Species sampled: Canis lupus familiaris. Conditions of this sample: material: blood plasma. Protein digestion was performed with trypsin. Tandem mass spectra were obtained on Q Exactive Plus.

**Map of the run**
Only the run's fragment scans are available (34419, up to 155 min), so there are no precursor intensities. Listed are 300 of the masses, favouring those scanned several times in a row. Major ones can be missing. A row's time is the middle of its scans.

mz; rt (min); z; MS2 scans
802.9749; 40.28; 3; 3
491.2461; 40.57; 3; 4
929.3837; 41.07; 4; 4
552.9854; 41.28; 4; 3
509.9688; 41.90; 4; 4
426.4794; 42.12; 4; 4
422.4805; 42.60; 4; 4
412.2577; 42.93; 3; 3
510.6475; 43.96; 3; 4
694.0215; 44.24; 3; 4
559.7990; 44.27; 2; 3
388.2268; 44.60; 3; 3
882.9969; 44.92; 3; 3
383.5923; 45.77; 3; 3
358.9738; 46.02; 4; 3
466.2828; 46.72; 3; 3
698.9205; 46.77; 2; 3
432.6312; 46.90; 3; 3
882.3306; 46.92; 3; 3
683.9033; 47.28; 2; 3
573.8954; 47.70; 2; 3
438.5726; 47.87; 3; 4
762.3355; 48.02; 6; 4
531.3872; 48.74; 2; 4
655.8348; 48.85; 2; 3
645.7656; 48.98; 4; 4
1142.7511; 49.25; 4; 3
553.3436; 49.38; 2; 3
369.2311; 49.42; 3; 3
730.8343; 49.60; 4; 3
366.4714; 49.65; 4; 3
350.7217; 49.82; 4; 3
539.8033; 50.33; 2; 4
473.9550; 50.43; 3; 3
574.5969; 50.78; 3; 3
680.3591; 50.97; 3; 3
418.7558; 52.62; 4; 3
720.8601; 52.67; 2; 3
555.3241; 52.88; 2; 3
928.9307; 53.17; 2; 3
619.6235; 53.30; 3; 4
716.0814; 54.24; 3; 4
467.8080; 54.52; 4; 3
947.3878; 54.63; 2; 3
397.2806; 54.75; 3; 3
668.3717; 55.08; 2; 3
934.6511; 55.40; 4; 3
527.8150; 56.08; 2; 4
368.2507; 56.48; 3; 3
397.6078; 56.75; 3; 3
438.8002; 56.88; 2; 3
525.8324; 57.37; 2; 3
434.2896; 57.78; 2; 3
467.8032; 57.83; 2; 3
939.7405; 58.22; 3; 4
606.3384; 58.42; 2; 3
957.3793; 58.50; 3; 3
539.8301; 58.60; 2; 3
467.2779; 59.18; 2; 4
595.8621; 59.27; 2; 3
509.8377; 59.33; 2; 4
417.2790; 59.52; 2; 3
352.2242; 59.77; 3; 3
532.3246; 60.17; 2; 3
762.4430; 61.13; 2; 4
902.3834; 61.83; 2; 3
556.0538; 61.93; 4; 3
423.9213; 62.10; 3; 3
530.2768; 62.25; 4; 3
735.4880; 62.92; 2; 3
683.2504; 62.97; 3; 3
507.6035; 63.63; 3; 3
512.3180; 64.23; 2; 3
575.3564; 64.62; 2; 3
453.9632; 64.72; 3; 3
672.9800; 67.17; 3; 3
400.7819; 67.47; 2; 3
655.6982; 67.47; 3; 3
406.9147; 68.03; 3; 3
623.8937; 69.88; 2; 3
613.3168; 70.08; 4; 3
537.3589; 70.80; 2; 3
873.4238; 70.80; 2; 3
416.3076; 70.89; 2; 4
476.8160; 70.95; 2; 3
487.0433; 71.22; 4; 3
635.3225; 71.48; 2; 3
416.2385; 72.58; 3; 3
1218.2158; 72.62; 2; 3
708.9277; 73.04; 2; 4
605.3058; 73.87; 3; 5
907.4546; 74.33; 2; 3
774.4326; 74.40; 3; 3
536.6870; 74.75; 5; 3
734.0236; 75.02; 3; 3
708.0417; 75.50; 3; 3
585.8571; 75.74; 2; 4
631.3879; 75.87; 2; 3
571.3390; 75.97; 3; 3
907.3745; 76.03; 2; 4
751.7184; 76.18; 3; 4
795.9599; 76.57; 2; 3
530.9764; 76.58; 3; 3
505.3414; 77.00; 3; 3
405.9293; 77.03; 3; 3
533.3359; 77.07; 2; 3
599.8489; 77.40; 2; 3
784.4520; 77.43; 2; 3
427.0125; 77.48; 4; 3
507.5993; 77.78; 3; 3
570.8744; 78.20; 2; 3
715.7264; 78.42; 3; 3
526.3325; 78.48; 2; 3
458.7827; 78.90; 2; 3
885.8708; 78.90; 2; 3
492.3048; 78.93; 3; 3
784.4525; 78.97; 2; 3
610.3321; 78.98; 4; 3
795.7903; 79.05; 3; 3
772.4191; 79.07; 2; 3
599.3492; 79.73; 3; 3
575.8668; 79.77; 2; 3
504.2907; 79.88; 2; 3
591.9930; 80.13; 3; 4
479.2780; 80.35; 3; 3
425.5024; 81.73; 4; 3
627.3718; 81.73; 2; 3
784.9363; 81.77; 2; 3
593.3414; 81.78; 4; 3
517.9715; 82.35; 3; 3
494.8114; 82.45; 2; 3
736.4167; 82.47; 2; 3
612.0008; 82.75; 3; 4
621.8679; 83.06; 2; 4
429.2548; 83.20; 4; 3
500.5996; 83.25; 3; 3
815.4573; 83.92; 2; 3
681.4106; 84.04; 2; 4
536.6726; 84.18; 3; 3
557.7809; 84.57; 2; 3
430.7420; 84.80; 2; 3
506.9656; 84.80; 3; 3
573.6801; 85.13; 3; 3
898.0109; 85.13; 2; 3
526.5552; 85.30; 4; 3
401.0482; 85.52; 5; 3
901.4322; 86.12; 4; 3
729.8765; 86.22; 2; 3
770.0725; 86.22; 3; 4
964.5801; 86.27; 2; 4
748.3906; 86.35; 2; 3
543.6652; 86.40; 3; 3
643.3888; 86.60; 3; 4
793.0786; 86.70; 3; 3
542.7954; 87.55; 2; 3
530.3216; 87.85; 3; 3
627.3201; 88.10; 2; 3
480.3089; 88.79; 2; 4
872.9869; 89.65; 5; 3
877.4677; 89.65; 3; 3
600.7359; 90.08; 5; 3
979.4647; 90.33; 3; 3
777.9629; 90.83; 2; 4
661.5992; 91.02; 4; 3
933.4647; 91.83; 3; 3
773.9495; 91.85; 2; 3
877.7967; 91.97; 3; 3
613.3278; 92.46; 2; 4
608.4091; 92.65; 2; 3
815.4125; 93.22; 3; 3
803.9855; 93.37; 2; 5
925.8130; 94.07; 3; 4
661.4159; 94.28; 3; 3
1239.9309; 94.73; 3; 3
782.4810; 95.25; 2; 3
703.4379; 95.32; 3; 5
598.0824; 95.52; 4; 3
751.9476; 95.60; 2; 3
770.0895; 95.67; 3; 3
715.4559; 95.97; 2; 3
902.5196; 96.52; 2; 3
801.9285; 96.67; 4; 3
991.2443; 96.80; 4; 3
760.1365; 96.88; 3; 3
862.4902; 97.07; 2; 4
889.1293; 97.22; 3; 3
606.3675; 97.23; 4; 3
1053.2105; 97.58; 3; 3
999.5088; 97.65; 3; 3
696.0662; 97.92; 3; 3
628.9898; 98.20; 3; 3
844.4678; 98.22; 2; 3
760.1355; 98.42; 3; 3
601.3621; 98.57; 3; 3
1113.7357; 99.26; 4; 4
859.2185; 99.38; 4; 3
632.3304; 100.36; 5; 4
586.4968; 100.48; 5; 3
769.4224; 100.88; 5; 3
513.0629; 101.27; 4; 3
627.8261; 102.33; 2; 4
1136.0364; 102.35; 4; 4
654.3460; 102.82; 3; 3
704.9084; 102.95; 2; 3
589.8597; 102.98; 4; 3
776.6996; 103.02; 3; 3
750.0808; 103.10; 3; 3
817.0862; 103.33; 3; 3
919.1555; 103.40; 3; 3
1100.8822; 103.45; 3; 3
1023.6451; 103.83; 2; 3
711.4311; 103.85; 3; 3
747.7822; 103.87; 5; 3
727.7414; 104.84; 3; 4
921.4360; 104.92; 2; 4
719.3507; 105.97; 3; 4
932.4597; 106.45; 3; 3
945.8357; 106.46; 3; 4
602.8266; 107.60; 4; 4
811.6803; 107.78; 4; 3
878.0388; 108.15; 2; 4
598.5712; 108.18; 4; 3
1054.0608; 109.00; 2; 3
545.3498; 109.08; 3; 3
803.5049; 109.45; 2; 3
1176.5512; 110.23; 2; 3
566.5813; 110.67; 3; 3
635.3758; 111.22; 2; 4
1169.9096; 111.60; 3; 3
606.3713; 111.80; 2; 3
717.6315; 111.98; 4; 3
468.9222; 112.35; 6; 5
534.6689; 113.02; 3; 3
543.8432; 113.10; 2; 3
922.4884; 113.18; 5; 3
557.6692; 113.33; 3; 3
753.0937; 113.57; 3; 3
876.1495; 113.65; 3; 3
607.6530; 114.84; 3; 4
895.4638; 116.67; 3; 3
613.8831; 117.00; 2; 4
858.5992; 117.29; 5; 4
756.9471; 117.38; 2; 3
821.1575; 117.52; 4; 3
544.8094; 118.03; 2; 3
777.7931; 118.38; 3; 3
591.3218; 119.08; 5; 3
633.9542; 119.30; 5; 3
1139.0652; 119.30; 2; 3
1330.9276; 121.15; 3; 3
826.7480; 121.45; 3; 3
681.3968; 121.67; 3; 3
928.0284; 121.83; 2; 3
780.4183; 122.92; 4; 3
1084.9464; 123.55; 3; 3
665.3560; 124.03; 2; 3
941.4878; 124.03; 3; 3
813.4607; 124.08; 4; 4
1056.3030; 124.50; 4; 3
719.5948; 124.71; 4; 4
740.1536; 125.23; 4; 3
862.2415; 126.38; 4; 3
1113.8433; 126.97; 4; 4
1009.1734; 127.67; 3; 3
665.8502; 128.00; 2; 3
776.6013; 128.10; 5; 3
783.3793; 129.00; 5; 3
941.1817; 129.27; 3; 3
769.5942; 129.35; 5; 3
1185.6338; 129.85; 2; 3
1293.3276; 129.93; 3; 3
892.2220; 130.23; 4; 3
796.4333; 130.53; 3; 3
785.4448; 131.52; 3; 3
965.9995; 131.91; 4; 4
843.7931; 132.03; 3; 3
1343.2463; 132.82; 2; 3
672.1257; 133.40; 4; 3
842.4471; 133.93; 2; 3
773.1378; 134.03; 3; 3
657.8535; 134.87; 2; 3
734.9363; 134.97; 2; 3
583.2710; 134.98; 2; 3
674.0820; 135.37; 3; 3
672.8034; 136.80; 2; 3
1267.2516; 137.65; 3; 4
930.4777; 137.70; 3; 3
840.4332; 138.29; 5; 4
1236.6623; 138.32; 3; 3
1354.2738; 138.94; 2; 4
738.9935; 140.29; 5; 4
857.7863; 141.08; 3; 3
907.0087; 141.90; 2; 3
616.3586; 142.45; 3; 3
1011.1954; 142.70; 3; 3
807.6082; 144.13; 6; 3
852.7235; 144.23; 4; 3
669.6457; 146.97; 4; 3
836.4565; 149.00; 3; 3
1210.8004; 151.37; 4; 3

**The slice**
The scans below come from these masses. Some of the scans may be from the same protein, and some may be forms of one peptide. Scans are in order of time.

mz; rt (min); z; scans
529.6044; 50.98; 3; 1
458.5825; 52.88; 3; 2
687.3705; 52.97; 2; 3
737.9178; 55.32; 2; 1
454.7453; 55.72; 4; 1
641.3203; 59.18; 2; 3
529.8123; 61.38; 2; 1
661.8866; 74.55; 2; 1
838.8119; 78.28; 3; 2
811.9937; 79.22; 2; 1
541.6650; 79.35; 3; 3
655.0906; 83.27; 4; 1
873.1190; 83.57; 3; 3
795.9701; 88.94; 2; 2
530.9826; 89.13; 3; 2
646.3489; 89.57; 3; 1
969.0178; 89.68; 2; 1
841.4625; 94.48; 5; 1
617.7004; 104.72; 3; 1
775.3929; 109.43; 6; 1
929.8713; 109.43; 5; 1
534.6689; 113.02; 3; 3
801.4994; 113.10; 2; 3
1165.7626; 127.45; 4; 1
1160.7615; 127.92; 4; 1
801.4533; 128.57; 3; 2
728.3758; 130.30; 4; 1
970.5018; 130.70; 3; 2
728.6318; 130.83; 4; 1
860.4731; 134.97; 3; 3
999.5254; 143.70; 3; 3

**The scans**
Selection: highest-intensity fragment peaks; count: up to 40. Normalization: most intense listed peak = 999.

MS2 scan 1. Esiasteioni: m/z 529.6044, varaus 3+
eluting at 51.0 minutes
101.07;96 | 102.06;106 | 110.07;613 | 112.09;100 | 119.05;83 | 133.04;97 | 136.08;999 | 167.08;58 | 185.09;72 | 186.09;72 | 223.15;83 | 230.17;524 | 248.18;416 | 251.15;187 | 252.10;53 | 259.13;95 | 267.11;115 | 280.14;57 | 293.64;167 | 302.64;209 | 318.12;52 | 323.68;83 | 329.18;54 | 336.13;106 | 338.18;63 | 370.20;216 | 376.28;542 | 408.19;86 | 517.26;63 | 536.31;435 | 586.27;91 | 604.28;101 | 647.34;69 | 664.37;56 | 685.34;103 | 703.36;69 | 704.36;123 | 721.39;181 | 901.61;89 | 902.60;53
Rank 1: HLHESVYGQC[+57.0215]K[+229.1629]
P(correct): 99%
Source protein: Fetuin B (FETUB, A0A8C0SX84)
Ions assigned:
101.07 immonium Q
102.06 immonium E
110.07 immonium H
133.04 immonium C(cam)
136.08 immonium Y
186.09 int GQ
223.15 a2
230.17 cleaved tag
251.15 b2
259.13 b4²⁺
267.11 int HE
293.64 b5-H2O²⁺
302.64 b5²⁺
370.20 b3-H2O
376.28 y1
517.26 b4
536.31 y2
586.27 b5-H2O
604.28 b5
647.34 y3-NH3
664.37 y3
685.34 b6-H2O
703.36 b6
704.36 y4-NH3
721.39 y4

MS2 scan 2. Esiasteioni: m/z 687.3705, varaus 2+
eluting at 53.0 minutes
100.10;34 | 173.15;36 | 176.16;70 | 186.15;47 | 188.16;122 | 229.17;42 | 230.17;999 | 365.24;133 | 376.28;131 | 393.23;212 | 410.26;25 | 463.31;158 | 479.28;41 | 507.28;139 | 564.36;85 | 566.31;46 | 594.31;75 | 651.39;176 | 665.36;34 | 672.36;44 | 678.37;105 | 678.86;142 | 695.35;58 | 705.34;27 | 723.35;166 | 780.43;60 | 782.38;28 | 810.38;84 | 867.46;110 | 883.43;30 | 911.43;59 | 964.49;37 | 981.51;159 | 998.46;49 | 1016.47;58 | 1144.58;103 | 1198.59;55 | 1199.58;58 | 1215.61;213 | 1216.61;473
Rank 1: [+229.1629]-YNSESTSK[+229.1629]
P(correct): 99%
Source protein: Fetuin B (FETUB, A0A8C0SX84)
Ions assigned:
230.17 cleaved tag
365.24 a1
376.28 y1
393.23 b1
463.31 y2
479.28 a2
507.28 b2
564.36 y3
566.31 a3
594.31 b3
651.39 y4
678.37 p-H2O²⁺
678.86 p-NH3²⁺
695.35 a4
705.34 b4-H2O
723.35 b4
780.43 y5
782.38 a5
810.38 b5
867.46 y6
883.43 a6
911.43 b6
964.49 y7-NH3
981.51 y7
998.46 b7

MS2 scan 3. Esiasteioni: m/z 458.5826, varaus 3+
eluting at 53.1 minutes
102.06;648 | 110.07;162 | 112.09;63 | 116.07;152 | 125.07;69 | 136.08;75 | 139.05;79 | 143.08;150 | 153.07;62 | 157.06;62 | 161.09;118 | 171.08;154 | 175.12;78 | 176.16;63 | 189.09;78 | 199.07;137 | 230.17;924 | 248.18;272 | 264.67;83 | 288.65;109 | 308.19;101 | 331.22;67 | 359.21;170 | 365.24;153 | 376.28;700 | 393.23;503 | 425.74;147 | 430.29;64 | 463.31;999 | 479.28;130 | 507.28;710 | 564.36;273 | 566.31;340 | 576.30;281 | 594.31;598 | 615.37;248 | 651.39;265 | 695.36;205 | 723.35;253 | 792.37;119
Same neutral mass as scan 2, at another charge and at about the same time. Recurring here: that scan's b1, b2, b3, b4, y1, y2, y3 and y4.
Rank 1: [+229.1629]-YNSESTSK[+229.1629]
P(correct): 99%
Source protein: Fetuin B (FETUB, A0A8C0SX84)
Ions assigned:
102.06 immonium E
136.08 immonium Y
161.09 int ST-CO
171.08 int ST-H2O
189.09 int ST
230.17 cleaved tag
365.24 a1
376.28 y1
393.23 b1
463.31 y2
479.28 a2
507.28 b2
564.36 y3
566.31 a3
576.30 b3-H2O
594.31 b3
651.39 y4
695.36 a4
723.35 b4
792.37 b5-H2O

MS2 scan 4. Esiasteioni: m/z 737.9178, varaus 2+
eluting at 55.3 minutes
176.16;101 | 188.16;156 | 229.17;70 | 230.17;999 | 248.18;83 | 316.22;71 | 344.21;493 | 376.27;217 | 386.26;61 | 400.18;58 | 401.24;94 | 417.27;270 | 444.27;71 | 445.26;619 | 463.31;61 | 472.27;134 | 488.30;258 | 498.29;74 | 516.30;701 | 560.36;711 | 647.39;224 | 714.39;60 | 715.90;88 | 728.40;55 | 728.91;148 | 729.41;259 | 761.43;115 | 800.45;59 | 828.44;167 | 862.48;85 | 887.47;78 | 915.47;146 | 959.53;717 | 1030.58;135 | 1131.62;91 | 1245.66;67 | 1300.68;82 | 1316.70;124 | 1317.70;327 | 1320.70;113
Rank 1: [+229.1629]-NTAPTNSPSK[+229.1629]
P(correct): 99%
Source protein: Fetuin B (FETUB, A0A8C0SX84)
Ions assigned:
230.17 cleaved tag
316.22 a1
344.21 b1
376.27 y1
400.18 int PTNS
417.27 a2
445.26 b2
463.31 y2
488.30 a3
498.29 b3-H2O
516.30 b3
560.36 y3
647.39 y4
714.39 b5
728.91 p-H2O²⁺
729.41 p-NH3²⁺
761.43 y5
828.44 b6
862.48 y6
887.47 a7
915.47 b7
959.53 y7
1030.58 y8
1131.62 y9

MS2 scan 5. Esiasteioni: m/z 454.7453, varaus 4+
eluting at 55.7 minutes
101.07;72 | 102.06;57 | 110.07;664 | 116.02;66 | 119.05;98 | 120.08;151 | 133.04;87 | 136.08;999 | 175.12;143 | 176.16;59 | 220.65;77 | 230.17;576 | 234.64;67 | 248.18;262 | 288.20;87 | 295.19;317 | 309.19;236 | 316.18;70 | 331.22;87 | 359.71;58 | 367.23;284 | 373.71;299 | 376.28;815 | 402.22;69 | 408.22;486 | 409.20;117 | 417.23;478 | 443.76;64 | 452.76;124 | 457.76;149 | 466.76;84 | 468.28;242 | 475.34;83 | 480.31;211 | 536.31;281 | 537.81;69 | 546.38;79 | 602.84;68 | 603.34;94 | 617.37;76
Relative to scan 1, this peptide measures about 229.16 Da heavier. The peaks in common include scan 1's y1 and y2. Shifted by that mass, divided by the ion's charge: that scan's b2 to 480.31, b4²⁺ to 373.71, b5²⁺ to 417.23.
Rank 1: [+229.1629]-HLHESVYGQC[+57.0215]K[+229.1629]
P(correct): 99%
Source protein: Fetuin B (FETUB, A0A8C0SX84)
Ions assigned:
101.07 immonium Q
102.06 immonium E
110.07 immonium H
133.04 immonium C(cam)
136.08 immonium Y
230.17 cleaved tag
309.19 b3²⁺
367.23 b1
373.71 b4²⁺
376.28 y1
408.22 b5-H2O²⁺
417.23 b5²⁺
457.76 b6-H2O²⁺
466.76 b6²⁺
480.31 b2
536.31 y2
617.37 b3

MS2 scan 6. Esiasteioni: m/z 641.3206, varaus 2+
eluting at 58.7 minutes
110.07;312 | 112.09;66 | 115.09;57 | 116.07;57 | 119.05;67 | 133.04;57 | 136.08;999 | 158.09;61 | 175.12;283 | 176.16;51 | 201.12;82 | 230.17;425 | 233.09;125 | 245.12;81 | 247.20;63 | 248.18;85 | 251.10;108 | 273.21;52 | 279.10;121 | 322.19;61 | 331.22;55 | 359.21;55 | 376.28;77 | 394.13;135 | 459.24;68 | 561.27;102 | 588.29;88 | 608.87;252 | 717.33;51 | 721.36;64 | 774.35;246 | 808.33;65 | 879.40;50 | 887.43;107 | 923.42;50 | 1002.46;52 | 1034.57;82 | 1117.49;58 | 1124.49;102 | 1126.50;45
Rank 1: [+229.1629]-ESDC[+57.0215]SVLSR
P(correct): 95%
Source protein: a variant or close relative of Fetuin B (FETUB, A0A8C0SX84)
Ions assigned:
112.09 immonium R-NH3
133.04 immonium C(cam)
158.09 y1-NH3
175.12 y1
230.17 cleaved tag
245.12 y2-NH3
331.22 a1
359.21 b1
561.27 b3
721.36 y6
808.33 b5
923.42 y8

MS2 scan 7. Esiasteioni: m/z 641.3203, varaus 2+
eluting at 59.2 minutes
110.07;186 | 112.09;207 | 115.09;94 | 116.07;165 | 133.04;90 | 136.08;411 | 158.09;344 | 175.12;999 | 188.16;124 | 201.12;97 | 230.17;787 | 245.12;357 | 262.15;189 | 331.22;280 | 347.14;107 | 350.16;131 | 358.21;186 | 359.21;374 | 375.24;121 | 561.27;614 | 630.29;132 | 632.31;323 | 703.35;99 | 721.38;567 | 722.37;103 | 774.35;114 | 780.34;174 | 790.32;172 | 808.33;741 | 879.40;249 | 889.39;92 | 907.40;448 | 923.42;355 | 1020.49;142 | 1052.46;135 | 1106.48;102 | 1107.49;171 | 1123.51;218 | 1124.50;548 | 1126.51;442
The same precursor as scan 6. Recurring here: that scan's b1, b3, b5, y1 and y8.
Rank 1: [+229.1629]-ESDC[+57.0215]SVLSR
P(correct): 99%
Source protein: a variant or close relative of Fetuin B (FETUB, A0A8C0SX84)
Ions assigned:
112.09 immonium R-NH3
133.04 immonium C(cam)
158.09 y1-NH3
175.12 y1
201.12 int LS
230.17 cleaved tag
245.12 y2-NH3
262.15 y2
331.22 a1
347.14 int C[+57.0215]SV
358.21 y3-NH3
359.21 b1
375.24 y3
561.27 b3
632.31 p-H2O²⁺
703.35 y6-H2O
780.34 a5
790.32 b5-H2O
808.33 b5
879.40 a6
889.39 b6-H2O
907.40 b6
923.42 y8
1020.49 b7

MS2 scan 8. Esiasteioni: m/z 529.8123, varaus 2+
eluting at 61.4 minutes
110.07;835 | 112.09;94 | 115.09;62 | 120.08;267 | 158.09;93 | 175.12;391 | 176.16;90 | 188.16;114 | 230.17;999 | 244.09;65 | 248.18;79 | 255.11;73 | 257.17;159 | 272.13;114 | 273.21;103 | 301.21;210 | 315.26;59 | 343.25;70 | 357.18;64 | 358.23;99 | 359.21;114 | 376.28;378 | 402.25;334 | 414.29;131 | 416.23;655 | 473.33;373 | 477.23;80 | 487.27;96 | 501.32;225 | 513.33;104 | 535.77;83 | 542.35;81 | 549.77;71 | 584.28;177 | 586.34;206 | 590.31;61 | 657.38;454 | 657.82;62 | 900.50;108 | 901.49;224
Rank 1: [+229.1629]-ALQDINR
P(correct): 95%
Source protein: Fetuin B (FETUB, A0A8C0SX84)
Ions assigned:
112.09 immonium R-NH3
158.09 y1-NH3
175.12 y1
230.17 cleaved tag
272.13 y2-NH3
273.21 a1
301.21 b1
357.18 int LQD
402.25 y3
414.29 b2
542.35 b3
657.38 b4

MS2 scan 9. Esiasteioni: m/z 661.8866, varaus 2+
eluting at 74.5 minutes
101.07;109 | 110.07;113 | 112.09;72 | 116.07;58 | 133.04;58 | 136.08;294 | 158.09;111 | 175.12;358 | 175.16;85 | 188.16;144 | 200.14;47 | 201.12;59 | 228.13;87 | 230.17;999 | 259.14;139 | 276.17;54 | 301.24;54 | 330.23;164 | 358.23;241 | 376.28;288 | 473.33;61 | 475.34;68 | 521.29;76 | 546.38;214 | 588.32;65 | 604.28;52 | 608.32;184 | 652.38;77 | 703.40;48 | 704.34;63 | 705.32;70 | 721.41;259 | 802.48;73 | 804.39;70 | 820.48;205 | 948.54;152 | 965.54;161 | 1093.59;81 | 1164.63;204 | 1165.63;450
Rank 1: [+229.1629]-QYSLVQVTR
P(correct): 99%
Source protein: Fetuin B (FETUB, A0A8C0SX84)
Ions assigned:
101.07 immonium Q
112.09 immonium R-NH3
136.08 immonium Y
158.09 y1-NH3
175.12 y1
200.14 int VQ-CO
201.12 int SL
228.13 int VQ
230.17 cleaved tag
259.14 y2-NH3
276.17 y2
330.23 a1
358.23 b1
521.29 b2
608.32 b3
703.40 b4-H2O
721.41 b4
802.48 y7
820.48 b5
948.54 b6
965.54 y8

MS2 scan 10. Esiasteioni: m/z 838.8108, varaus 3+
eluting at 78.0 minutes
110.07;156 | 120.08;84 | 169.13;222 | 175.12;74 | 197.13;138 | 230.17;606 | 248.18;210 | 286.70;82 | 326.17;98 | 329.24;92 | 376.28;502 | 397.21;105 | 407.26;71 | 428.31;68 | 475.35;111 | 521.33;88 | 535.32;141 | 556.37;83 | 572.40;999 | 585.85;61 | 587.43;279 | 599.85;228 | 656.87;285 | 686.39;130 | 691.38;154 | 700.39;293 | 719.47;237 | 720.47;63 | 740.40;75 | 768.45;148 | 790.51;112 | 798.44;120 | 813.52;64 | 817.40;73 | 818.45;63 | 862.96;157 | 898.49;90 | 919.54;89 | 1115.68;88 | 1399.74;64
Rank 1: [+229.1629]-K[+229.1629]PEGAQENSPVEAFPVK[+229.1629]
P(correct): 99%
Source protein: Fetuin B (FETUB, A0A8C0SX84)
Ions assigned:
120.08 immonium F
169.13 int PV-CO
197.13 int PV
230.17 cleaved tag
286.70 y3²⁺
326.17 int PVE
376.28 y1
397.21 int PVEA
407.26 b3²⁺
475.35 y2
535.32 b6²⁺
572.40 y3
587.43 b1
599.85 b7²⁺
656.87 b8²⁺
691.38 b9-H2O²⁺
700.39 b9²⁺
719.47 y4
740.40 b10-NH3²⁺
790.51 y5
798.44 b11²⁺
813.52 b3
862.96 b12²⁺
898.49 b13²⁺
919.54 y6
1115.68 y8
1399.74 b9

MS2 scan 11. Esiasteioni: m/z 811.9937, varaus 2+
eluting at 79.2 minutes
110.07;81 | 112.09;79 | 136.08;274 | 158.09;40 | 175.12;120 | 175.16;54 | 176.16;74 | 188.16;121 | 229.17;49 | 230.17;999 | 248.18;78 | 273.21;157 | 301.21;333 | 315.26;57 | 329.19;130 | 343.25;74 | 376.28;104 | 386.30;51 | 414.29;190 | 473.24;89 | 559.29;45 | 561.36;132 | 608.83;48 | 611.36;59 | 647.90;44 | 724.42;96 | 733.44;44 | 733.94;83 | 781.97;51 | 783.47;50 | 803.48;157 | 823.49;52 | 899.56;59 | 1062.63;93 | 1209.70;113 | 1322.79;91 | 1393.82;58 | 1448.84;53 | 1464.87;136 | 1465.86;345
Rank 1: [+229.1629]-ALFYVNK[+229.1629]PGR
P(correct): 99%
Source protein: Fetuin B (FETUB, A0A8C0SX84)
Ions assigned:
112.09 immonium R-NH3
136.08 immonium Y
158.09 y1-NH3
175.12 y1
230.17 cleaved tag
273.21 a1
301.21 b1
329.19 y3
386.30 a2
414.29 b2
561.36 b3
647.90 b7²⁺
724.42 b4
783.47 y5-NH3
803.48 p-NH3²⁺
823.49 b5
899.56 y6
1062.63 y7
1209.70 y8
1322.79 y9

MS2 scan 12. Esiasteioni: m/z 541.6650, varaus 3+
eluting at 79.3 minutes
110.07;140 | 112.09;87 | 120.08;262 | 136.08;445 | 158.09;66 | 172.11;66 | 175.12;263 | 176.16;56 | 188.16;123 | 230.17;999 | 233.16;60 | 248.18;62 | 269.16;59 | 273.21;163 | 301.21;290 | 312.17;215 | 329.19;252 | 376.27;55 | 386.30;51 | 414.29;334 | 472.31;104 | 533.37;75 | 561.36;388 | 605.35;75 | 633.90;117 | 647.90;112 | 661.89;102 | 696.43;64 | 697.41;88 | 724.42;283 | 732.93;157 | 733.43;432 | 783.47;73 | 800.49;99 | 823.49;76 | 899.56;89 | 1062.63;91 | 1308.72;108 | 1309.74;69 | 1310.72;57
Same neutral mass as scan 11, in a different charge state and at about the same time. The peaks in common include scan 11's b3, b4, b5, b7²⁺, y1, y3, y6 and y7.
Rank 1: [+229.1629]-ALFYVNK[+229.1629]PGR
P(correct): 99%
Source protein: Fetuin B (FETUB, A0A8C0SX84)
Ions assigned:
112.09 immonium R-NH3
120.08 immonium F
136.08 immonium Y
158.09 y1-NH3
175.12 y1
230.17 cleaved tag
273.21 a1
301.21 b1
312.17 y3-NH3
329.19 y3
386.30 a2
414.29 b2
472.31 int NK[+229.1629]
533.37 a3
561.36 b3
605.35 y8²⁺
647.90 b7²⁺
661.89 y9²⁺
696.43 b8²⁺
724.42 b4
783.47 y5-NH3
800.49 y5
823.49 b5
899.56 y6
1062.63 y7

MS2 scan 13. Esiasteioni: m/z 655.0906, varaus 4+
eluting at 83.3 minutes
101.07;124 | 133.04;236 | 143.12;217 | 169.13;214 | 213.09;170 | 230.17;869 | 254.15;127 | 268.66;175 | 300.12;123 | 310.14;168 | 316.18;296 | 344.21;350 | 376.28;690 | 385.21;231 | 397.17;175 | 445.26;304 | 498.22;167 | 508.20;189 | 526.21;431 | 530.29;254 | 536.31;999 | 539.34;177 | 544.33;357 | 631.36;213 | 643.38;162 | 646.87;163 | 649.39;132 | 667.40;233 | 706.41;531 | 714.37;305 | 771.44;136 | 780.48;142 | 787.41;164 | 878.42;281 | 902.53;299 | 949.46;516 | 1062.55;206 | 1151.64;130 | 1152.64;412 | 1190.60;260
Rank 1: [+229.1629]-SQVSSC[+57.0215]ALQPPDSEPVGIC[+57.0215]K[+229.1629]
P(correct): 99%
Source protein: Fetuin B (FETUB, A0A8C0SX84)
Ions assigned:
101.07 immonium Q
133.04 immonium C(cam)
213.09 int PD
230.17 cleaved tag
254.15 int PVG
268.66 y2²⁺
300.12 int PDS
310.14 int PPD
376.28 y1
397.17 int PPDS
445.26 b2
526.21 int PPDSE
536.31 y2
544.33 b3
631.36 b4
649.39 y3
706.41 y4
714.37 y11²⁺
878.42 b6
902.53 y6
949.46 b7
1062.55 b8
1190.60 b9

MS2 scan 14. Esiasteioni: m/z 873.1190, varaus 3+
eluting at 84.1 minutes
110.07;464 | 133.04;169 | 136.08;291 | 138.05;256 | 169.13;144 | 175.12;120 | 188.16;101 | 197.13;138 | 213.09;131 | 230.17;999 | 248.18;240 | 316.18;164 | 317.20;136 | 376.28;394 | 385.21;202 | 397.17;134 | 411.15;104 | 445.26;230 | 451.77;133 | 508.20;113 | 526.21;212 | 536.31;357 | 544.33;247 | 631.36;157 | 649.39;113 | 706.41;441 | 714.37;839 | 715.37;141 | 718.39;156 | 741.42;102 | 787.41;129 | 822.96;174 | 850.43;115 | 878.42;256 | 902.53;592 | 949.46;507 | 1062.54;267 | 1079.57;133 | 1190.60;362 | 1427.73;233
The same neutral mass as scan 13, in a different charge state. Recurring here: that scan's b8, b9, y1, y2, y3, y4, y6 and y11²⁺.
Rank 1: [+229.1629]-SQVSSC[+57.0215]ALQPPDSEPVGIC[+57.0215]K[+229.1629]
P(correct): 99%
Source protein: Fetuin B (FETUB, A0A8C0SX84)
Ions assigned:
133.04 immonium C(cam)
169.13 int PV-CO
197.13 int PV
213.09 int PD
230.17 cleaved tag
317.20 b1
376.28 y1
397.17 int PPDS
445.26 b2
451.77 y6²⁺
526.21 int PPDSE
536.31 y2
544.33 b3
631.36 b4
649.39 y3
706.41 y4
714.37 y11²⁺
718.39 b5
850.43 a6
878.42 b6
902.53 y6
949.46 b7
1062.54 b8
1190.60 b9
1427.73 y11

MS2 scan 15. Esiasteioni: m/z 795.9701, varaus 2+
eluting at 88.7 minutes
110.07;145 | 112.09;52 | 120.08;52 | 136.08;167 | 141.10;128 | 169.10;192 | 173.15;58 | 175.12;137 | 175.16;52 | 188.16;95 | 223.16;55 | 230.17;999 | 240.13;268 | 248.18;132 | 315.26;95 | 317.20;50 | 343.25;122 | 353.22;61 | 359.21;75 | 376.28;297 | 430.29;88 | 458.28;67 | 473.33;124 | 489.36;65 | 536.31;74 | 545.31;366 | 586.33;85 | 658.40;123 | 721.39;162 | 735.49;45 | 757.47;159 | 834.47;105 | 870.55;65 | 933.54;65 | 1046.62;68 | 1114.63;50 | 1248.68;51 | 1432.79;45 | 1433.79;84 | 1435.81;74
Rank 1: [+229.1629]-LSDIVIGQC[+57.0215]K[+229.1629]
P(correct): 99%
Source protein: a variant or close relative of Fetuin B (FETUB, A0A8C0SX84)
Ions assigned:
230.17 cleaved tag
315.26 a1
343.25 b1
376.28 y1
430.29 b2
536.31 y2
545.31 b3
658.40 b4
721.39 y4
757.47 b5
834.47 y5
870.55 b6
933.54 y6
1046.62 y7
1248.68 y9

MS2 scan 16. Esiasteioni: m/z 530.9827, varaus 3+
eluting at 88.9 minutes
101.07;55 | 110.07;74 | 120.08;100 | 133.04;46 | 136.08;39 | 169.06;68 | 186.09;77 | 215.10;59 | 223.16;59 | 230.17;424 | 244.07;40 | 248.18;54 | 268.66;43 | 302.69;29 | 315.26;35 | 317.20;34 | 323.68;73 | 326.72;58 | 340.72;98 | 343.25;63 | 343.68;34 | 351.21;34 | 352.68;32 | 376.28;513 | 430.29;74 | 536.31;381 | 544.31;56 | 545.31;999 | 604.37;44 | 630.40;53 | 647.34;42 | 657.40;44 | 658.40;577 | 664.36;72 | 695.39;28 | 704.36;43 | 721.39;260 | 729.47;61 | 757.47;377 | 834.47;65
The same neutral mass as scan 15, in a different charge state and at about the same time. The peaks in common include scan 15's b2, b3, b4, b5, y1, y2, y4 and y5.
Rank 1: [+229.1629]-LSDIVIGQC[+57.0215]K[+229.1629]
P(correct): 99%
Source protein: a variant or close relative of Fetuin B (FETUB, A0A8C0SX84)
Ions assigned:
101.07 immonium Q
133.04 immonium C(cam)
186.09 int GQ
230.17 cleaved tag
268.66 y2²⁺
315.26 a1
343.25 b1
352.68 y4-NH3²⁺
376.28 y1
430.29 b2
536.31 y2
545.31 b3
630.40 a4
647.34 y3-NH3
658.40 b4
664.36 y3
704.36 y4-NH3
721.39 y4
729.47 a5
757.47 b5
834.47 y5

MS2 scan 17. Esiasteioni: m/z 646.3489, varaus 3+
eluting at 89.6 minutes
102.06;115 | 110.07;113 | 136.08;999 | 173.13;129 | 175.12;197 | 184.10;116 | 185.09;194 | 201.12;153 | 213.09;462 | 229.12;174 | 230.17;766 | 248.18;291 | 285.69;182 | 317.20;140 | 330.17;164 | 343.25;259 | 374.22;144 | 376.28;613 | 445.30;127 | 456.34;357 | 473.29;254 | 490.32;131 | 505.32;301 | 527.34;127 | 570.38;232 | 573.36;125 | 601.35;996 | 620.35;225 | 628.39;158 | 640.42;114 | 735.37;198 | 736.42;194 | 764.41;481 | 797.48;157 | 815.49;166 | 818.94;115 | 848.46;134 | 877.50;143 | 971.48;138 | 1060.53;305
Rank 1: [+229.1629]-GSVQYLPDLDDEK[+229.1629]
P(correct): 99%
Source protein: Fetuin B (FETUB, A0A8C0SX84)
Ions assigned:
102.06 immonium E
136.08 immonium Y
185.09 int PD-CO
201.12 int DL-CO
213.09 int PD
229.12 int DL
230.17 cleaved tag
374.22 b2
376.28 y1
445.30 a3
473.29 b3
505.32 y2
601.35 b4
620.35 y3
735.37 y4
736.42 a5
764.41 b5
848.46 y5
877.50 b6
1060.53 y7

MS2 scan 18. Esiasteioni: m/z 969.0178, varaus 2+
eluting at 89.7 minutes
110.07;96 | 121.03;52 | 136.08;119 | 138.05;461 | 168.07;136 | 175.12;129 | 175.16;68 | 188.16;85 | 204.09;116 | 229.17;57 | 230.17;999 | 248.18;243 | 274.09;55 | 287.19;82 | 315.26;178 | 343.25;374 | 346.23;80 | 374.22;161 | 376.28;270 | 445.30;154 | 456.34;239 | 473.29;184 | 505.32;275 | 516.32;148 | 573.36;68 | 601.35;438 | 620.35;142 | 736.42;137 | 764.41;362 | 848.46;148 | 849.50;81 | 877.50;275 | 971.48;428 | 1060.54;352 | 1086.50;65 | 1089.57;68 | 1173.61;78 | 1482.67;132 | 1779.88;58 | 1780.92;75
Same neutral mass as scan 17, in a different charge state and at about the same time. Shared peaks include that scan's b4, b5, b6, y1, y2, y3, y5 and y7.
Rank 1: [+229.1629]-GSVQYLPDLDDEK[+229.1629]
P(correct): 99%
Source protein: Fetuin B (FETUB, A0A8C0SX84)
Ions assigned:
136.08 immonium Y
230.17 cleaved tag
287.19 b1
346.23 a2
374.22 b2
376.28 y1
445.30 a3
473.29 b3
505.32 y2
573.36 a4
601.35 b4
620.35 y3
736.42 a5
764.41 b5
848.46 y5
877.50 b6
1060.54 y7
1089.57 b8
1173.61 y8

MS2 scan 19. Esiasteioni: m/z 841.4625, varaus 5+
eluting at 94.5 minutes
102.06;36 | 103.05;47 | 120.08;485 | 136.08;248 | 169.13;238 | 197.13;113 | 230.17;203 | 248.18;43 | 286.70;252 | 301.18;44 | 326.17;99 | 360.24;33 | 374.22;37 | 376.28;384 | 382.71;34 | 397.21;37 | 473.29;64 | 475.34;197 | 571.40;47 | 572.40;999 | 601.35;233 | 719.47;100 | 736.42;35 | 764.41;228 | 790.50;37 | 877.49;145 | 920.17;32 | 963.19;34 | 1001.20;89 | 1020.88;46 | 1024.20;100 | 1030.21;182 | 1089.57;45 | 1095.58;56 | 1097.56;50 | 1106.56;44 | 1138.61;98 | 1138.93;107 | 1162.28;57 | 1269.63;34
Against scan 10, this peptide measures about 1688.87 Da heavier. Shared peaks include that scan's y1, y2, y3, y3²⁺, y4 and y5.
Rank 1: [+229.1629]-GSVQYLPDLDDEK[+229.1629]K[+229.1629]PEGAQENSPVEAFPVK[+229.1629]
P(correct): 99%
Source protein: Fetuin B (FETUB, A0A8C0SX84)
Ions assigned:
102.06 immonium E
120.08 immonium F
136.08 immonium Y
169.13 int PV-CO
197.13 int PV
230.17 cleaved tag
286.70 y3²⁺
326.17 int LPD
360.24 y4²⁺
374.22 b2
376.28 y1
397.21 int PVEA
473.29 b3
475.34 y2
572.40 y3
601.35 b4
719.47 y4
736.42 a5
764.41 b5
790.50 y5
877.49 b6
920.17 b19³⁺
963.19 b20³⁺
1001.20 b21³⁺
1030.21 b22³⁺
1089.57 b8
1095.58 b24³⁺
1162.28 b26³⁺

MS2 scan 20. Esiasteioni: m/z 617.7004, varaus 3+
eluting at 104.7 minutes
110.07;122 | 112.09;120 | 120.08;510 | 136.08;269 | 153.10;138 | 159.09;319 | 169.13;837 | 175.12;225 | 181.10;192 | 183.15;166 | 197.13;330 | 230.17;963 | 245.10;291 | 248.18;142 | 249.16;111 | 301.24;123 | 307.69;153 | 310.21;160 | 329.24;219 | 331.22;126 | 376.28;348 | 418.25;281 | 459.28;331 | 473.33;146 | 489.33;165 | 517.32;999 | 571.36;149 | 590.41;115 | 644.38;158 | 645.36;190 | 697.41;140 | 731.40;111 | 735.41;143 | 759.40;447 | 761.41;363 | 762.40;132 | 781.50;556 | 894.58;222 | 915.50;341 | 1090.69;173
Rank 1: [+229.1629]-TSVPM[+15.9949]PVLPLPVLSR
P(correct): 85%
Competing matches: something unlisted (confidence 15%)
Source protein: Fetuin B (FETUB, A0A8C0SX84)
Ions assigned:
112.09 immonium R-NH3
175.12 y1
230.17 cleaved tag
310.21 int PVL
331.22 b1
418.25 b2
489.33 a3
517.32 b3
571.36 y5
697.41 b5-CH4SO
761.41 b5
781.50 y7
894.58 y8
1090.69 y10

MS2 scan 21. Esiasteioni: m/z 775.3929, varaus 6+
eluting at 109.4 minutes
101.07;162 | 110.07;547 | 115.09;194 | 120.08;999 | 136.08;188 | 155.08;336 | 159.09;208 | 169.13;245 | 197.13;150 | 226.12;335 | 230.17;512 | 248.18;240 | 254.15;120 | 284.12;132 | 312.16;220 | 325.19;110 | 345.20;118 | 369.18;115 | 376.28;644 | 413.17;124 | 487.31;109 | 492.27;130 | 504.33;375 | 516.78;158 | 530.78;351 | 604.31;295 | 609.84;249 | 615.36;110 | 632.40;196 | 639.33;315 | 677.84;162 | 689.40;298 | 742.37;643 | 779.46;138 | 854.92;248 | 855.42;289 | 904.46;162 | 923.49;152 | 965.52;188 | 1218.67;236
Rank 1: [+229.1629]-FVSVTC[+57.0215]HFFEPQVPAPGEENASASQGPVDLPGVGEFQQK[+229.1629] picked at isotope +2
P(correct): 80%
Competing matches: [+229.1629]-FVSVTC[+57.0215]HFFEPQVPAPGEEN[+0.9840]ASASQGPVDLPGVGEFQQK[+229.1629] picked at isotope +1 (confidence 5%); something unlisted (confidence 15%)
Source protein: Fetuin B (FETUB, A0A8C0SX84)
Ions assigned (first sequence):
101.07 immonium Q
110.07 immonium H
120.08 immonium F
155.08 int PG
169.13 int VP-CO
197.13 int VP
226.12 int PQ
230.17 cleaved tag
254.15 int GPV
284.12 int PGE
312.16 int PVD
325.19 int PQV
369.18 int GPVD
376.28 y1
413.17 int PGEE
487.31 y2-NH3
504.33 y2
530.78 b7²⁺
604.31 b8²⁺
609.84 y9²⁺
615.36 y3-NH3
632.40 y3
677.84 b9²⁺
742.37 b10²⁺
779.46 y4
854.92 b12²⁺
855.42 b12²⁺ 13C
904.46 b13²⁺
923.49 b6
965.52 y6
1218.67 y9

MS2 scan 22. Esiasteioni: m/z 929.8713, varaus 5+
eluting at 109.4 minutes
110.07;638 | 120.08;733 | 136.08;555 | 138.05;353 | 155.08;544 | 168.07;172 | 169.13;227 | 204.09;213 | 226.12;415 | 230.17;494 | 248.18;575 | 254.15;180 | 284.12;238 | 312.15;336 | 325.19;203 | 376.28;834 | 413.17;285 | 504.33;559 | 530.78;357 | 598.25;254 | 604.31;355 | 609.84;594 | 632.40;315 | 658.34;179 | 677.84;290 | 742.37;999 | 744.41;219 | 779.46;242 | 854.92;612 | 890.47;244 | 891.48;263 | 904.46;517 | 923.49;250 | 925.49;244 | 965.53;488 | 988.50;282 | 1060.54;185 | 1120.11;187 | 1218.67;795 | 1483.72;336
Rank 1: [+229.1629]-FVSVTC[+57.0215]HFFEPQVPAPGEENASASQGPVDLPGVGEFQQK[+229.1629]
P(correct): 90%
Source protein: Fetuin B (FETUB, A0A8C0SX84)
Ions assigned:
110.07 immonium H
120.08 immonium F
155.08 int PG
226.12 int PQ
230.17 cleaved tag
254.15 int GPV
284.12 int PGE
312.15 int PVD
325.19 int PQV
376.28 y1
413.17 int PGEE
504.33 y2
530.78 b7²⁺
598.25 int PGEENA
604.31 b8²⁺
609.84 y9²⁺
632.40 y3
677.84 b9²⁺
742.37 b10²⁺
779.46 y4
854.92 b12²⁺
891.48 y5-NH3
904.46 b13²⁺
923.49 b6
965.53 y6
988.50 b15²⁺
1060.54 b7
1218.67 y9
1483.72 b10

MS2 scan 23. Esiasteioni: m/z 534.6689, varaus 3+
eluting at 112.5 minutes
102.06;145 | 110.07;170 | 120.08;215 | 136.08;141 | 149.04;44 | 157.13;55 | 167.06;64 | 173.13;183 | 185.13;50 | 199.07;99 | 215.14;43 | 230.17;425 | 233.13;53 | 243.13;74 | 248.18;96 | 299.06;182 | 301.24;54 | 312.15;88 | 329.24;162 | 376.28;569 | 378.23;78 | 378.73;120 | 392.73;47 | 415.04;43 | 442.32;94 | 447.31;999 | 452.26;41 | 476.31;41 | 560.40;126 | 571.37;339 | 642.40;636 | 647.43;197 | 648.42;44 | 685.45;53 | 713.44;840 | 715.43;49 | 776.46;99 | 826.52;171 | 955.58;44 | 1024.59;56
Rank 1: [+229.1629]-VLEAALESLAK[+229.1629]
P(correct): 99%
Source protein: Fetuin B (FETUB, A0A8C0SX84)
Ions assigned:
102.06 immonium E
157.13 int AL-CO
185.13 int AL
215.14 int LE-CO
230.17 cleaved tag
243.13 int LE
301.24 a1
329.24 b1
376.28 y1
442.32 b2
447.31 y2
560.40 y3
571.37 b3
642.40 b4
647.43 y4
713.44 b5
826.52 b6
955.58 b7
1024.59 b8-H2O

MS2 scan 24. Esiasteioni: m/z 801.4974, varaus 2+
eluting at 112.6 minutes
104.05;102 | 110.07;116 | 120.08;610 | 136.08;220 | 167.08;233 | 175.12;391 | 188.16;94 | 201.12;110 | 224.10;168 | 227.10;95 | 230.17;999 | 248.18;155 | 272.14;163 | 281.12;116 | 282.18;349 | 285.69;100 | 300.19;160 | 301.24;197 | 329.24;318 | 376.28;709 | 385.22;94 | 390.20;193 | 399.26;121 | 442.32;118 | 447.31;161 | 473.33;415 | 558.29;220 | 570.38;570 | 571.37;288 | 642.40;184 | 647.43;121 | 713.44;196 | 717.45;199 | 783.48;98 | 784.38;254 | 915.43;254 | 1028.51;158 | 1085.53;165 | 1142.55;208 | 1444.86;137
The same neutral mass as scan 23, in a different charge state and at about the same time. Recurring here: that scan's b1, b2, b3, b4, b5, y1, y2 and y4.
Rank 1: [+229.1629]-VLEAALESLAK[+229.1629]
P(correct): 99%
Source protein: Fetuin B (FETUB, A0A8C0SX84)
Ions assigned:
230.17 cleaved tag
301.24 a1
329.24 b1
376.28 y1
442.32 b2
447.31 y2
571.37 b3
642.40 b4
647.43 y4
713.44 b5

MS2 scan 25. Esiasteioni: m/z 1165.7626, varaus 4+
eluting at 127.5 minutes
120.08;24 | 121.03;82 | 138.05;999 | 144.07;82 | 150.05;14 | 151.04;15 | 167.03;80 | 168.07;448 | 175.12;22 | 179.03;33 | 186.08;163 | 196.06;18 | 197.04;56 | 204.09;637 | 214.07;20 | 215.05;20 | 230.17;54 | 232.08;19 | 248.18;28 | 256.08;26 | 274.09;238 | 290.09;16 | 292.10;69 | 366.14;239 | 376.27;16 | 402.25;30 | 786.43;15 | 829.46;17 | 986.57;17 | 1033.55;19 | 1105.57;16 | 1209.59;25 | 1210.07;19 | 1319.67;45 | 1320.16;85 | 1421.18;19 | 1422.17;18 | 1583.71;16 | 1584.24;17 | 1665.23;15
Rank 1: [+229.1629]-DC[+57.0215]NNSGILEVAGFALQDINR, glycosylated (about 2223 Da of glycan, composition uncertain), taking the precursor as the M+2 isotope peak
P(correct): 90%
Source protein: Fetuin B (FETUB, A0A8C0SX84)
Ions assigned:
120.08 immonium F
138.05 HexNAc fragment
144.07 HexNAc fragment
168.07 HexNAc-2H2O
175.12 y1
186.08 HexNAc-H2O
204.09 HexNAc
230.17 cleaved tag
366.14 HexHexNAc
402.25 y3
829.46 y7
1033.55 y9
1319.67 Y1²⁺
1320.16 Y1²⁺ 13C
1421.18 Y2²⁺

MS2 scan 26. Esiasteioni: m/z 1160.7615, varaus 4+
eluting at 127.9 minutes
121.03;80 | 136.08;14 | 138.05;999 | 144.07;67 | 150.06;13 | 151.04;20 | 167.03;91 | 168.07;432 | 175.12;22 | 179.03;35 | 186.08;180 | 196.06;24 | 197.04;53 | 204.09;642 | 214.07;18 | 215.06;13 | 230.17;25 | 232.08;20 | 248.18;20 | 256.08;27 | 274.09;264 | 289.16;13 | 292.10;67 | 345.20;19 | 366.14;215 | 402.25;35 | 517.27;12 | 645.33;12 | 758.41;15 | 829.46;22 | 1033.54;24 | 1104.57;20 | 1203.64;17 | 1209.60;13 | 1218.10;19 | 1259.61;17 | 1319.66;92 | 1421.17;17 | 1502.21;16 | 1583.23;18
Rank 1: [+229.1629]-DC[+57.0215]NNSGILEVAGFALQDINR plus an N-glycan near 2205 Da; its composition is open
P(correct): 90%
Source protein: Fetuin B (FETUB, A0A8C0SX84)
Ions assigned:
138.05 HexNAc fragment
144.07 HexNAc fragment
168.07 HexNAc-2H2O
175.12 y1
186.08 HexNAc-H2O
204.09 HexNAc
230.17 cleaved tag
274.09 NeuAc-H2O
289.16 y2
292.10 NeuAc
345.20 b1
366.14 HexHexNAc
402.25 y3
517.27 y4
645.33 y5
758.41 y6
829.46 y7
1033.54 y9
1104.57 y10
1203.64 y11
1218.10 Y0²⁺
1319.66 Y1²⁺
1421.17 Y2²⁺
1502.21 Y3²⁺
1583.23 Y4²⁺

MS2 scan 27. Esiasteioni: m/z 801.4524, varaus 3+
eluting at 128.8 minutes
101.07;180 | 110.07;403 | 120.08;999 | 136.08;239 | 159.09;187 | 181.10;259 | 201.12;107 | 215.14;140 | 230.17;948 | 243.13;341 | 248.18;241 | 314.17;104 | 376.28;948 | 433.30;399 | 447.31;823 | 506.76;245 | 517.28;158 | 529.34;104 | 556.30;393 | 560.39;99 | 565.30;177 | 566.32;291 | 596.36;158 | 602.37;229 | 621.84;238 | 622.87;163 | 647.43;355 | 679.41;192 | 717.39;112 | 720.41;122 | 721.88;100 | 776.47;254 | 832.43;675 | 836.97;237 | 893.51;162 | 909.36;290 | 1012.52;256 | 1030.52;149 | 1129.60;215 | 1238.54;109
Against scan 23, the neutral mass is about 800.35 Da heavier. Recurring here: that scan's y1, y2, y3 and y4. Shifted by that mass: that scan's b1 to 1129.60 (b9 here).
Rank 1: [+229.1629]-ATDLSDPTVLEAALESLAK[+229.1629]
P(correct): 99%
Source protein: a variant or close relative of Fetuin B (FETUB, A0A8C0SX84)
Ions assigned:
230.17 cleaved tag
314.17 int LEA
376.28 y1
447.31 y2
517.28 b3
560.39 y3
647.43 y4
717.39 b5
776.47 y5
832.43 b6
1012.52 b8-H2O
1030.52 b8
1129.60 b9

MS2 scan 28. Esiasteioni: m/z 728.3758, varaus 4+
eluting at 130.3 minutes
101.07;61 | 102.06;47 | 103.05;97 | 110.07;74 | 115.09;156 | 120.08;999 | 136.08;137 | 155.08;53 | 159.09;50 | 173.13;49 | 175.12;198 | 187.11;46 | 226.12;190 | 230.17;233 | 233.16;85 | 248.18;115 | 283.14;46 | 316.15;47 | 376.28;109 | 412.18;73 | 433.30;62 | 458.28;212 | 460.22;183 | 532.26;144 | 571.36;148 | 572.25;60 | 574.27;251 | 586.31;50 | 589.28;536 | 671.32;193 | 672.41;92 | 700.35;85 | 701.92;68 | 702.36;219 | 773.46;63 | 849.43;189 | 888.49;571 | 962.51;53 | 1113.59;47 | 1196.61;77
Rank 1: [+229.1629]-LDLTTDPQGESLDVSFLFLGPMER picked at isotope +1
P(correct): 95%
Source protein: Fetuin B (FETUB, A0A8C0SX84)
Ions assigned:
101.07 immonium Q
102.06 immonium E
120.08 immonium F
155.08 int GP
175.12 y1
187.11 int VS
226.12 int PQ
230.17 cleaved tag
283.14 int PQG
316.15 int SLD
412.18 int PQGE
458.28 b2
532.26 y4
571.36 b3
572.25 y5-NH3
589.28 y5
672.41 b4
702.36 y6
773.46 b5
849.43 y7
888.49 b6
962.51 y8
1113.59 b8
1196.61 y10

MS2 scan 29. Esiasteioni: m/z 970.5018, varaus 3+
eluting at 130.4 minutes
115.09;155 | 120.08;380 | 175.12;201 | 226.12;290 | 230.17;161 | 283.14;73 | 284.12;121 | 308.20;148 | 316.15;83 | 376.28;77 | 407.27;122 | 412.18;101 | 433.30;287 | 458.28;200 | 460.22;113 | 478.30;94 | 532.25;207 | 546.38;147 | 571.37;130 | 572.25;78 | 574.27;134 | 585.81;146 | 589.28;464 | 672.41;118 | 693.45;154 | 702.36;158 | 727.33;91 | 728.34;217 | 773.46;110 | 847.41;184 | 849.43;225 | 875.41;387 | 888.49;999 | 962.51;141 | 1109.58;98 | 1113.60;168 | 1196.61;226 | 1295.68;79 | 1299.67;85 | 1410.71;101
Rank 1: [+229.1629]-LDLTTDPQGESLDVSFLFLGPMER
P(correct): 99%
Source protein: Fetuin B (FETUB, A0A8C0SX84)
Ions assigned:
120.08 immonium F
175.12 y1
226.12 int PQ
230.17 cleaved tag
283.14 int PQG
316.15 int SLD
412.18 int PQGE
458.28 b2
532.25 y4
571.37 b3
572.25 y5-NH3
589.28 y5
672.41 b4
702.36 y6
773.46 b5
849.43 y7
888.49 b6
962.51 y8
1109.58 y9
1113.60 b8
1196.61 y10
1295.68 y11
1299.67 b10
1410.71 y12

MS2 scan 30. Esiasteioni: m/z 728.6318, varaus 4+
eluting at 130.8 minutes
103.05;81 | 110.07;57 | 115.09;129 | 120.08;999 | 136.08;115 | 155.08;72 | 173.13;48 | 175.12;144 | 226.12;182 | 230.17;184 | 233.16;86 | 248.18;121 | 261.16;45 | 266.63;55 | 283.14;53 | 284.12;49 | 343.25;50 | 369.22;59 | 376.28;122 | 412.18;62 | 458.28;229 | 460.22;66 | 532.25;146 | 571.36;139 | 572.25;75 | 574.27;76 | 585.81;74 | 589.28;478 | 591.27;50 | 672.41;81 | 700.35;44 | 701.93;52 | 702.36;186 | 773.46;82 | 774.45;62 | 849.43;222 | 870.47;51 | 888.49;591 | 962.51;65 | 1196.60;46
Rank 1: [+229.1629]-LDLTTDPQGESLDVSFLFLGPMER picked at isotope +2
P(correct): 99%
Source protein: Fetuin B (FETUB, A0A8C0SX84)
Ions assigned:
120.08 immonium F
155.08 int GP
175.12 y1
226.12 int PQ
230.17 cleaved tag
233.16 int FL-CO
261.16 int FL
266.63 y4²⁺
283.14 int PQG
343.25 b1
412.18 int PQGE
458.28 b2
532.25 y4
571.36 b3
572.25 y5-NH3
589.28 y5
672.41 b4
702.36 y6
773.46 b5
849.43 y7
870.47 b6-H2O
888.49 b6
962.51 y8
1196.60 y10

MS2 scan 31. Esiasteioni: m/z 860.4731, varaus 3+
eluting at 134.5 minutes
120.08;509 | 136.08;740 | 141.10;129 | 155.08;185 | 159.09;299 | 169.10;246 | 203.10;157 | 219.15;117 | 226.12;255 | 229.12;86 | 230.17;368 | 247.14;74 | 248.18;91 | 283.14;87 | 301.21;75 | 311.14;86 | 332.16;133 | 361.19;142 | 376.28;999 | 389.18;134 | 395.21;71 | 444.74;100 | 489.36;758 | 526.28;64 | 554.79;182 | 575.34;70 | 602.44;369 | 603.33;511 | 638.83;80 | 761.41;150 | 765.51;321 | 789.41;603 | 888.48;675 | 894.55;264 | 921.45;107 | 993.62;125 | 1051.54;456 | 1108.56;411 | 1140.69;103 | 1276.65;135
Rank 1: [+229.1629]-ASSQWVYGPAYFVEYLIK[+229.1629]
P(correct): 99%
Source protein: Fetuin B (FETUB, A0A8C0SX84)
Ions assigned:
120.08 immonium F
136.08 immonium Y
141.10 int PA-CO
155.08 int GP
159.09 immonium W
169.10 int PA
219.15 int FV-CO
226.12 int GPA
229.12 int VE
230.17 cleaved tag
247.14 int FV
283.14 int YF-CO
301.21 b1
311.14 int YF
332.16 int PAY
376.28 y1
389.18 int YGPA
489.36 y2
575.34 a4
602.44 y3
603.33 b4
761.41 a5
765.51 y4
789.41 b5
888.48 b6
894.55 y5
993.62 y6
1051.54 b7
1108.56 b8
1140.69 y7
1276.65 b10

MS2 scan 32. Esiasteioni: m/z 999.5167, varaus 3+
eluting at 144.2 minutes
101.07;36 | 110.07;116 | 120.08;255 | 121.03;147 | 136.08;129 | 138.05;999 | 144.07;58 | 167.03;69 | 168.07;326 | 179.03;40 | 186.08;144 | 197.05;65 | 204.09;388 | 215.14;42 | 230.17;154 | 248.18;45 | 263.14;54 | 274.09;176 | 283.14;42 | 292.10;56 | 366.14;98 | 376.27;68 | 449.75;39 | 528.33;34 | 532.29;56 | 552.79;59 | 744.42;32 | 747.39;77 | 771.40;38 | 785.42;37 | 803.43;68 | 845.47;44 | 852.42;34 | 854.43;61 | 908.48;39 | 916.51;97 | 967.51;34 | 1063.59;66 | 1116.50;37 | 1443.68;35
Rank 1: [+229.1629]-QVAMGSLFYLTLDVLETDC[+57.0215]HVLSR
P(correct): 90%
Source protein: Fetuin B (FETUB, A0A8C0SX84)
Ions assigned:
101.07 immonium Q
110.07 immonium H
120.08 immonium F
136.08 immonium Y
230.17 cleaved tag
528.33 b3
771.40 y6
785.42 b6-H2O
803.43 b6
916.51 b7
1063.59 b8
1116.50 y9
1443.68 y12

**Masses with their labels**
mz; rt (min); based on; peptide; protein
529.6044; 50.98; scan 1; HLHESVYGQC[+57.0215]K[+229.1629]; FETUB
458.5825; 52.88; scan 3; [+229.1629]-YNSESTSK[+229.1629]; FETUB
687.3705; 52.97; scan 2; [+229.1629]-YNSESTSK[+229.1629]; FETUB
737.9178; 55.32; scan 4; [+229.1629]-NTAPTNSPSK[+229.1629]; FETUB
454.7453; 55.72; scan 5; [+229.1629]-HLHESVYGQC[+57.0215]K[+229.1629]; FETUB
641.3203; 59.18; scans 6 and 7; [+229.1629]-ESDC[+57.0215]SVLSR; a variant or close relative of FETUB
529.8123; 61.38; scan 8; [+229.1629]-ALQDINR; FETUB
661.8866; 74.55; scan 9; [+229.1629]-QYSLVQVTR; FETUB
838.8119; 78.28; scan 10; [+229.1629]-K[+229.1629]PEGAQENSPVEAFPVK[+229.1629]; FETUB
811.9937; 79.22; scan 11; [+229.1629]-ALFYVNK[+229.1629]PGR; FETUB
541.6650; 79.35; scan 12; [+229.1629]-ALFYVNK[+229.1629]PGR; FETUB
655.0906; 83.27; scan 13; [+229.1629]-SQVSSC[+57.0215]ALQPPDSEPVGIC[+57.0215]K[+229.1629]; FETUB
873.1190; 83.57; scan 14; [+229.1629]-SQVSSC[+57.0215]ALQPPDSEPVGIC[+57.0215]K[+229.1629]; FETUB
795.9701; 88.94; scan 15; [+229.1629]-LSDIVIGQC[+57.0215]K[+229.1629]; a variant or close relative of FETUB
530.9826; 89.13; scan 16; [+229.1629]-LSDIVIGQC[+57.0215]K[+229.1629]; a variant or close relative of FETUB
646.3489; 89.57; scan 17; [+229.1629]-GSVQYLPDLDDEK[+229.1629]; FETUB
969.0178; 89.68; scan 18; [+229.1629]-GSVQYLPDLDDEK[+229.1629]; FETUB
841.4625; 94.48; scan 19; [+229.1629]-GSVQYLPDLDDEK[+229.1629]K[+229.1629]PEGAQENSPVEAFPVK[+229.1629]; FETUB
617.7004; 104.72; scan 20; [+229.1629]-TSVPM[+15.9949]PVLPLPVLSR; FETUB
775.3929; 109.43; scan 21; [+229.1629]-FVSVTC[+57.0215]HFFEPQVPAPGEENASASQGPVDLPGVGEFQQK[+229.1629] picked at isotope +2 (uncertain); FETUB
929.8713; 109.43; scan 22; [+229.1629]-FVSVTC[+57.0215]HFFEPQVPAPGEENASASQGPVDLPGVGEFQQK[+229.1629]; FETUB
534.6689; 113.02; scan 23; [+229.1629]-VLEAALESLAK[+229.1629]; FETUB
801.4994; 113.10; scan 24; [+229.1629]-VLEAALESLAK[+229.1629]; FETUB
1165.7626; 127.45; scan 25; [+229.1629]-DC[+57.0215]NNSGILEVAGFALQDINR with an N-glycan of about 2223 Da, composition not settled, taking the precursor as the M+2 isotope peak; FETUB
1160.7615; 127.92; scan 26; [+229.1629]-DC[+57.0215]NNSGILEVAGFALQDINR plus an N-glycan near 2205 Da; its composition is open; FETUB
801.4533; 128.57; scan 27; [+229.1629]-ATDLSDPTVLEAALESLAK[+229.1629]; a variant or close relative of FETUB
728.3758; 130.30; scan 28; [+229.1629]-LDLTTDPQGESLDVSFLFLGPMER picked at isotope +1; FETUB
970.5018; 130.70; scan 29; [+229.1629]-LDLTTDPQGESLDVSFLFLGPMER; FETUB
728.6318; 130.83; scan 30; [+229.1629]-LDLTTDPQGESLDVSFLFLGPMER picked at isotope +2; FETUB
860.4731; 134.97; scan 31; [+229.1629]-ASSQWVYGPAYFVEYLIK[+229.1629]; FETUB
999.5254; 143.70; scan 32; [+229.1629]-QVAMGSLFYLTLDVLETDC[+57.0215]HVLSR; FETUB

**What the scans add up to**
- Scans 1, 2, 3, 4, 5, 6, 7, 8, 9, 10, 11, 12, 13, 14, 15, 16, 17, 18, 19, 20, 21, 22, 23, 24, 25, 26, 27, 28, 29, 30, 31 and 32: 20 peptides of Fetuin B (FETUB, A0A8C0SX84) or of its close relatives.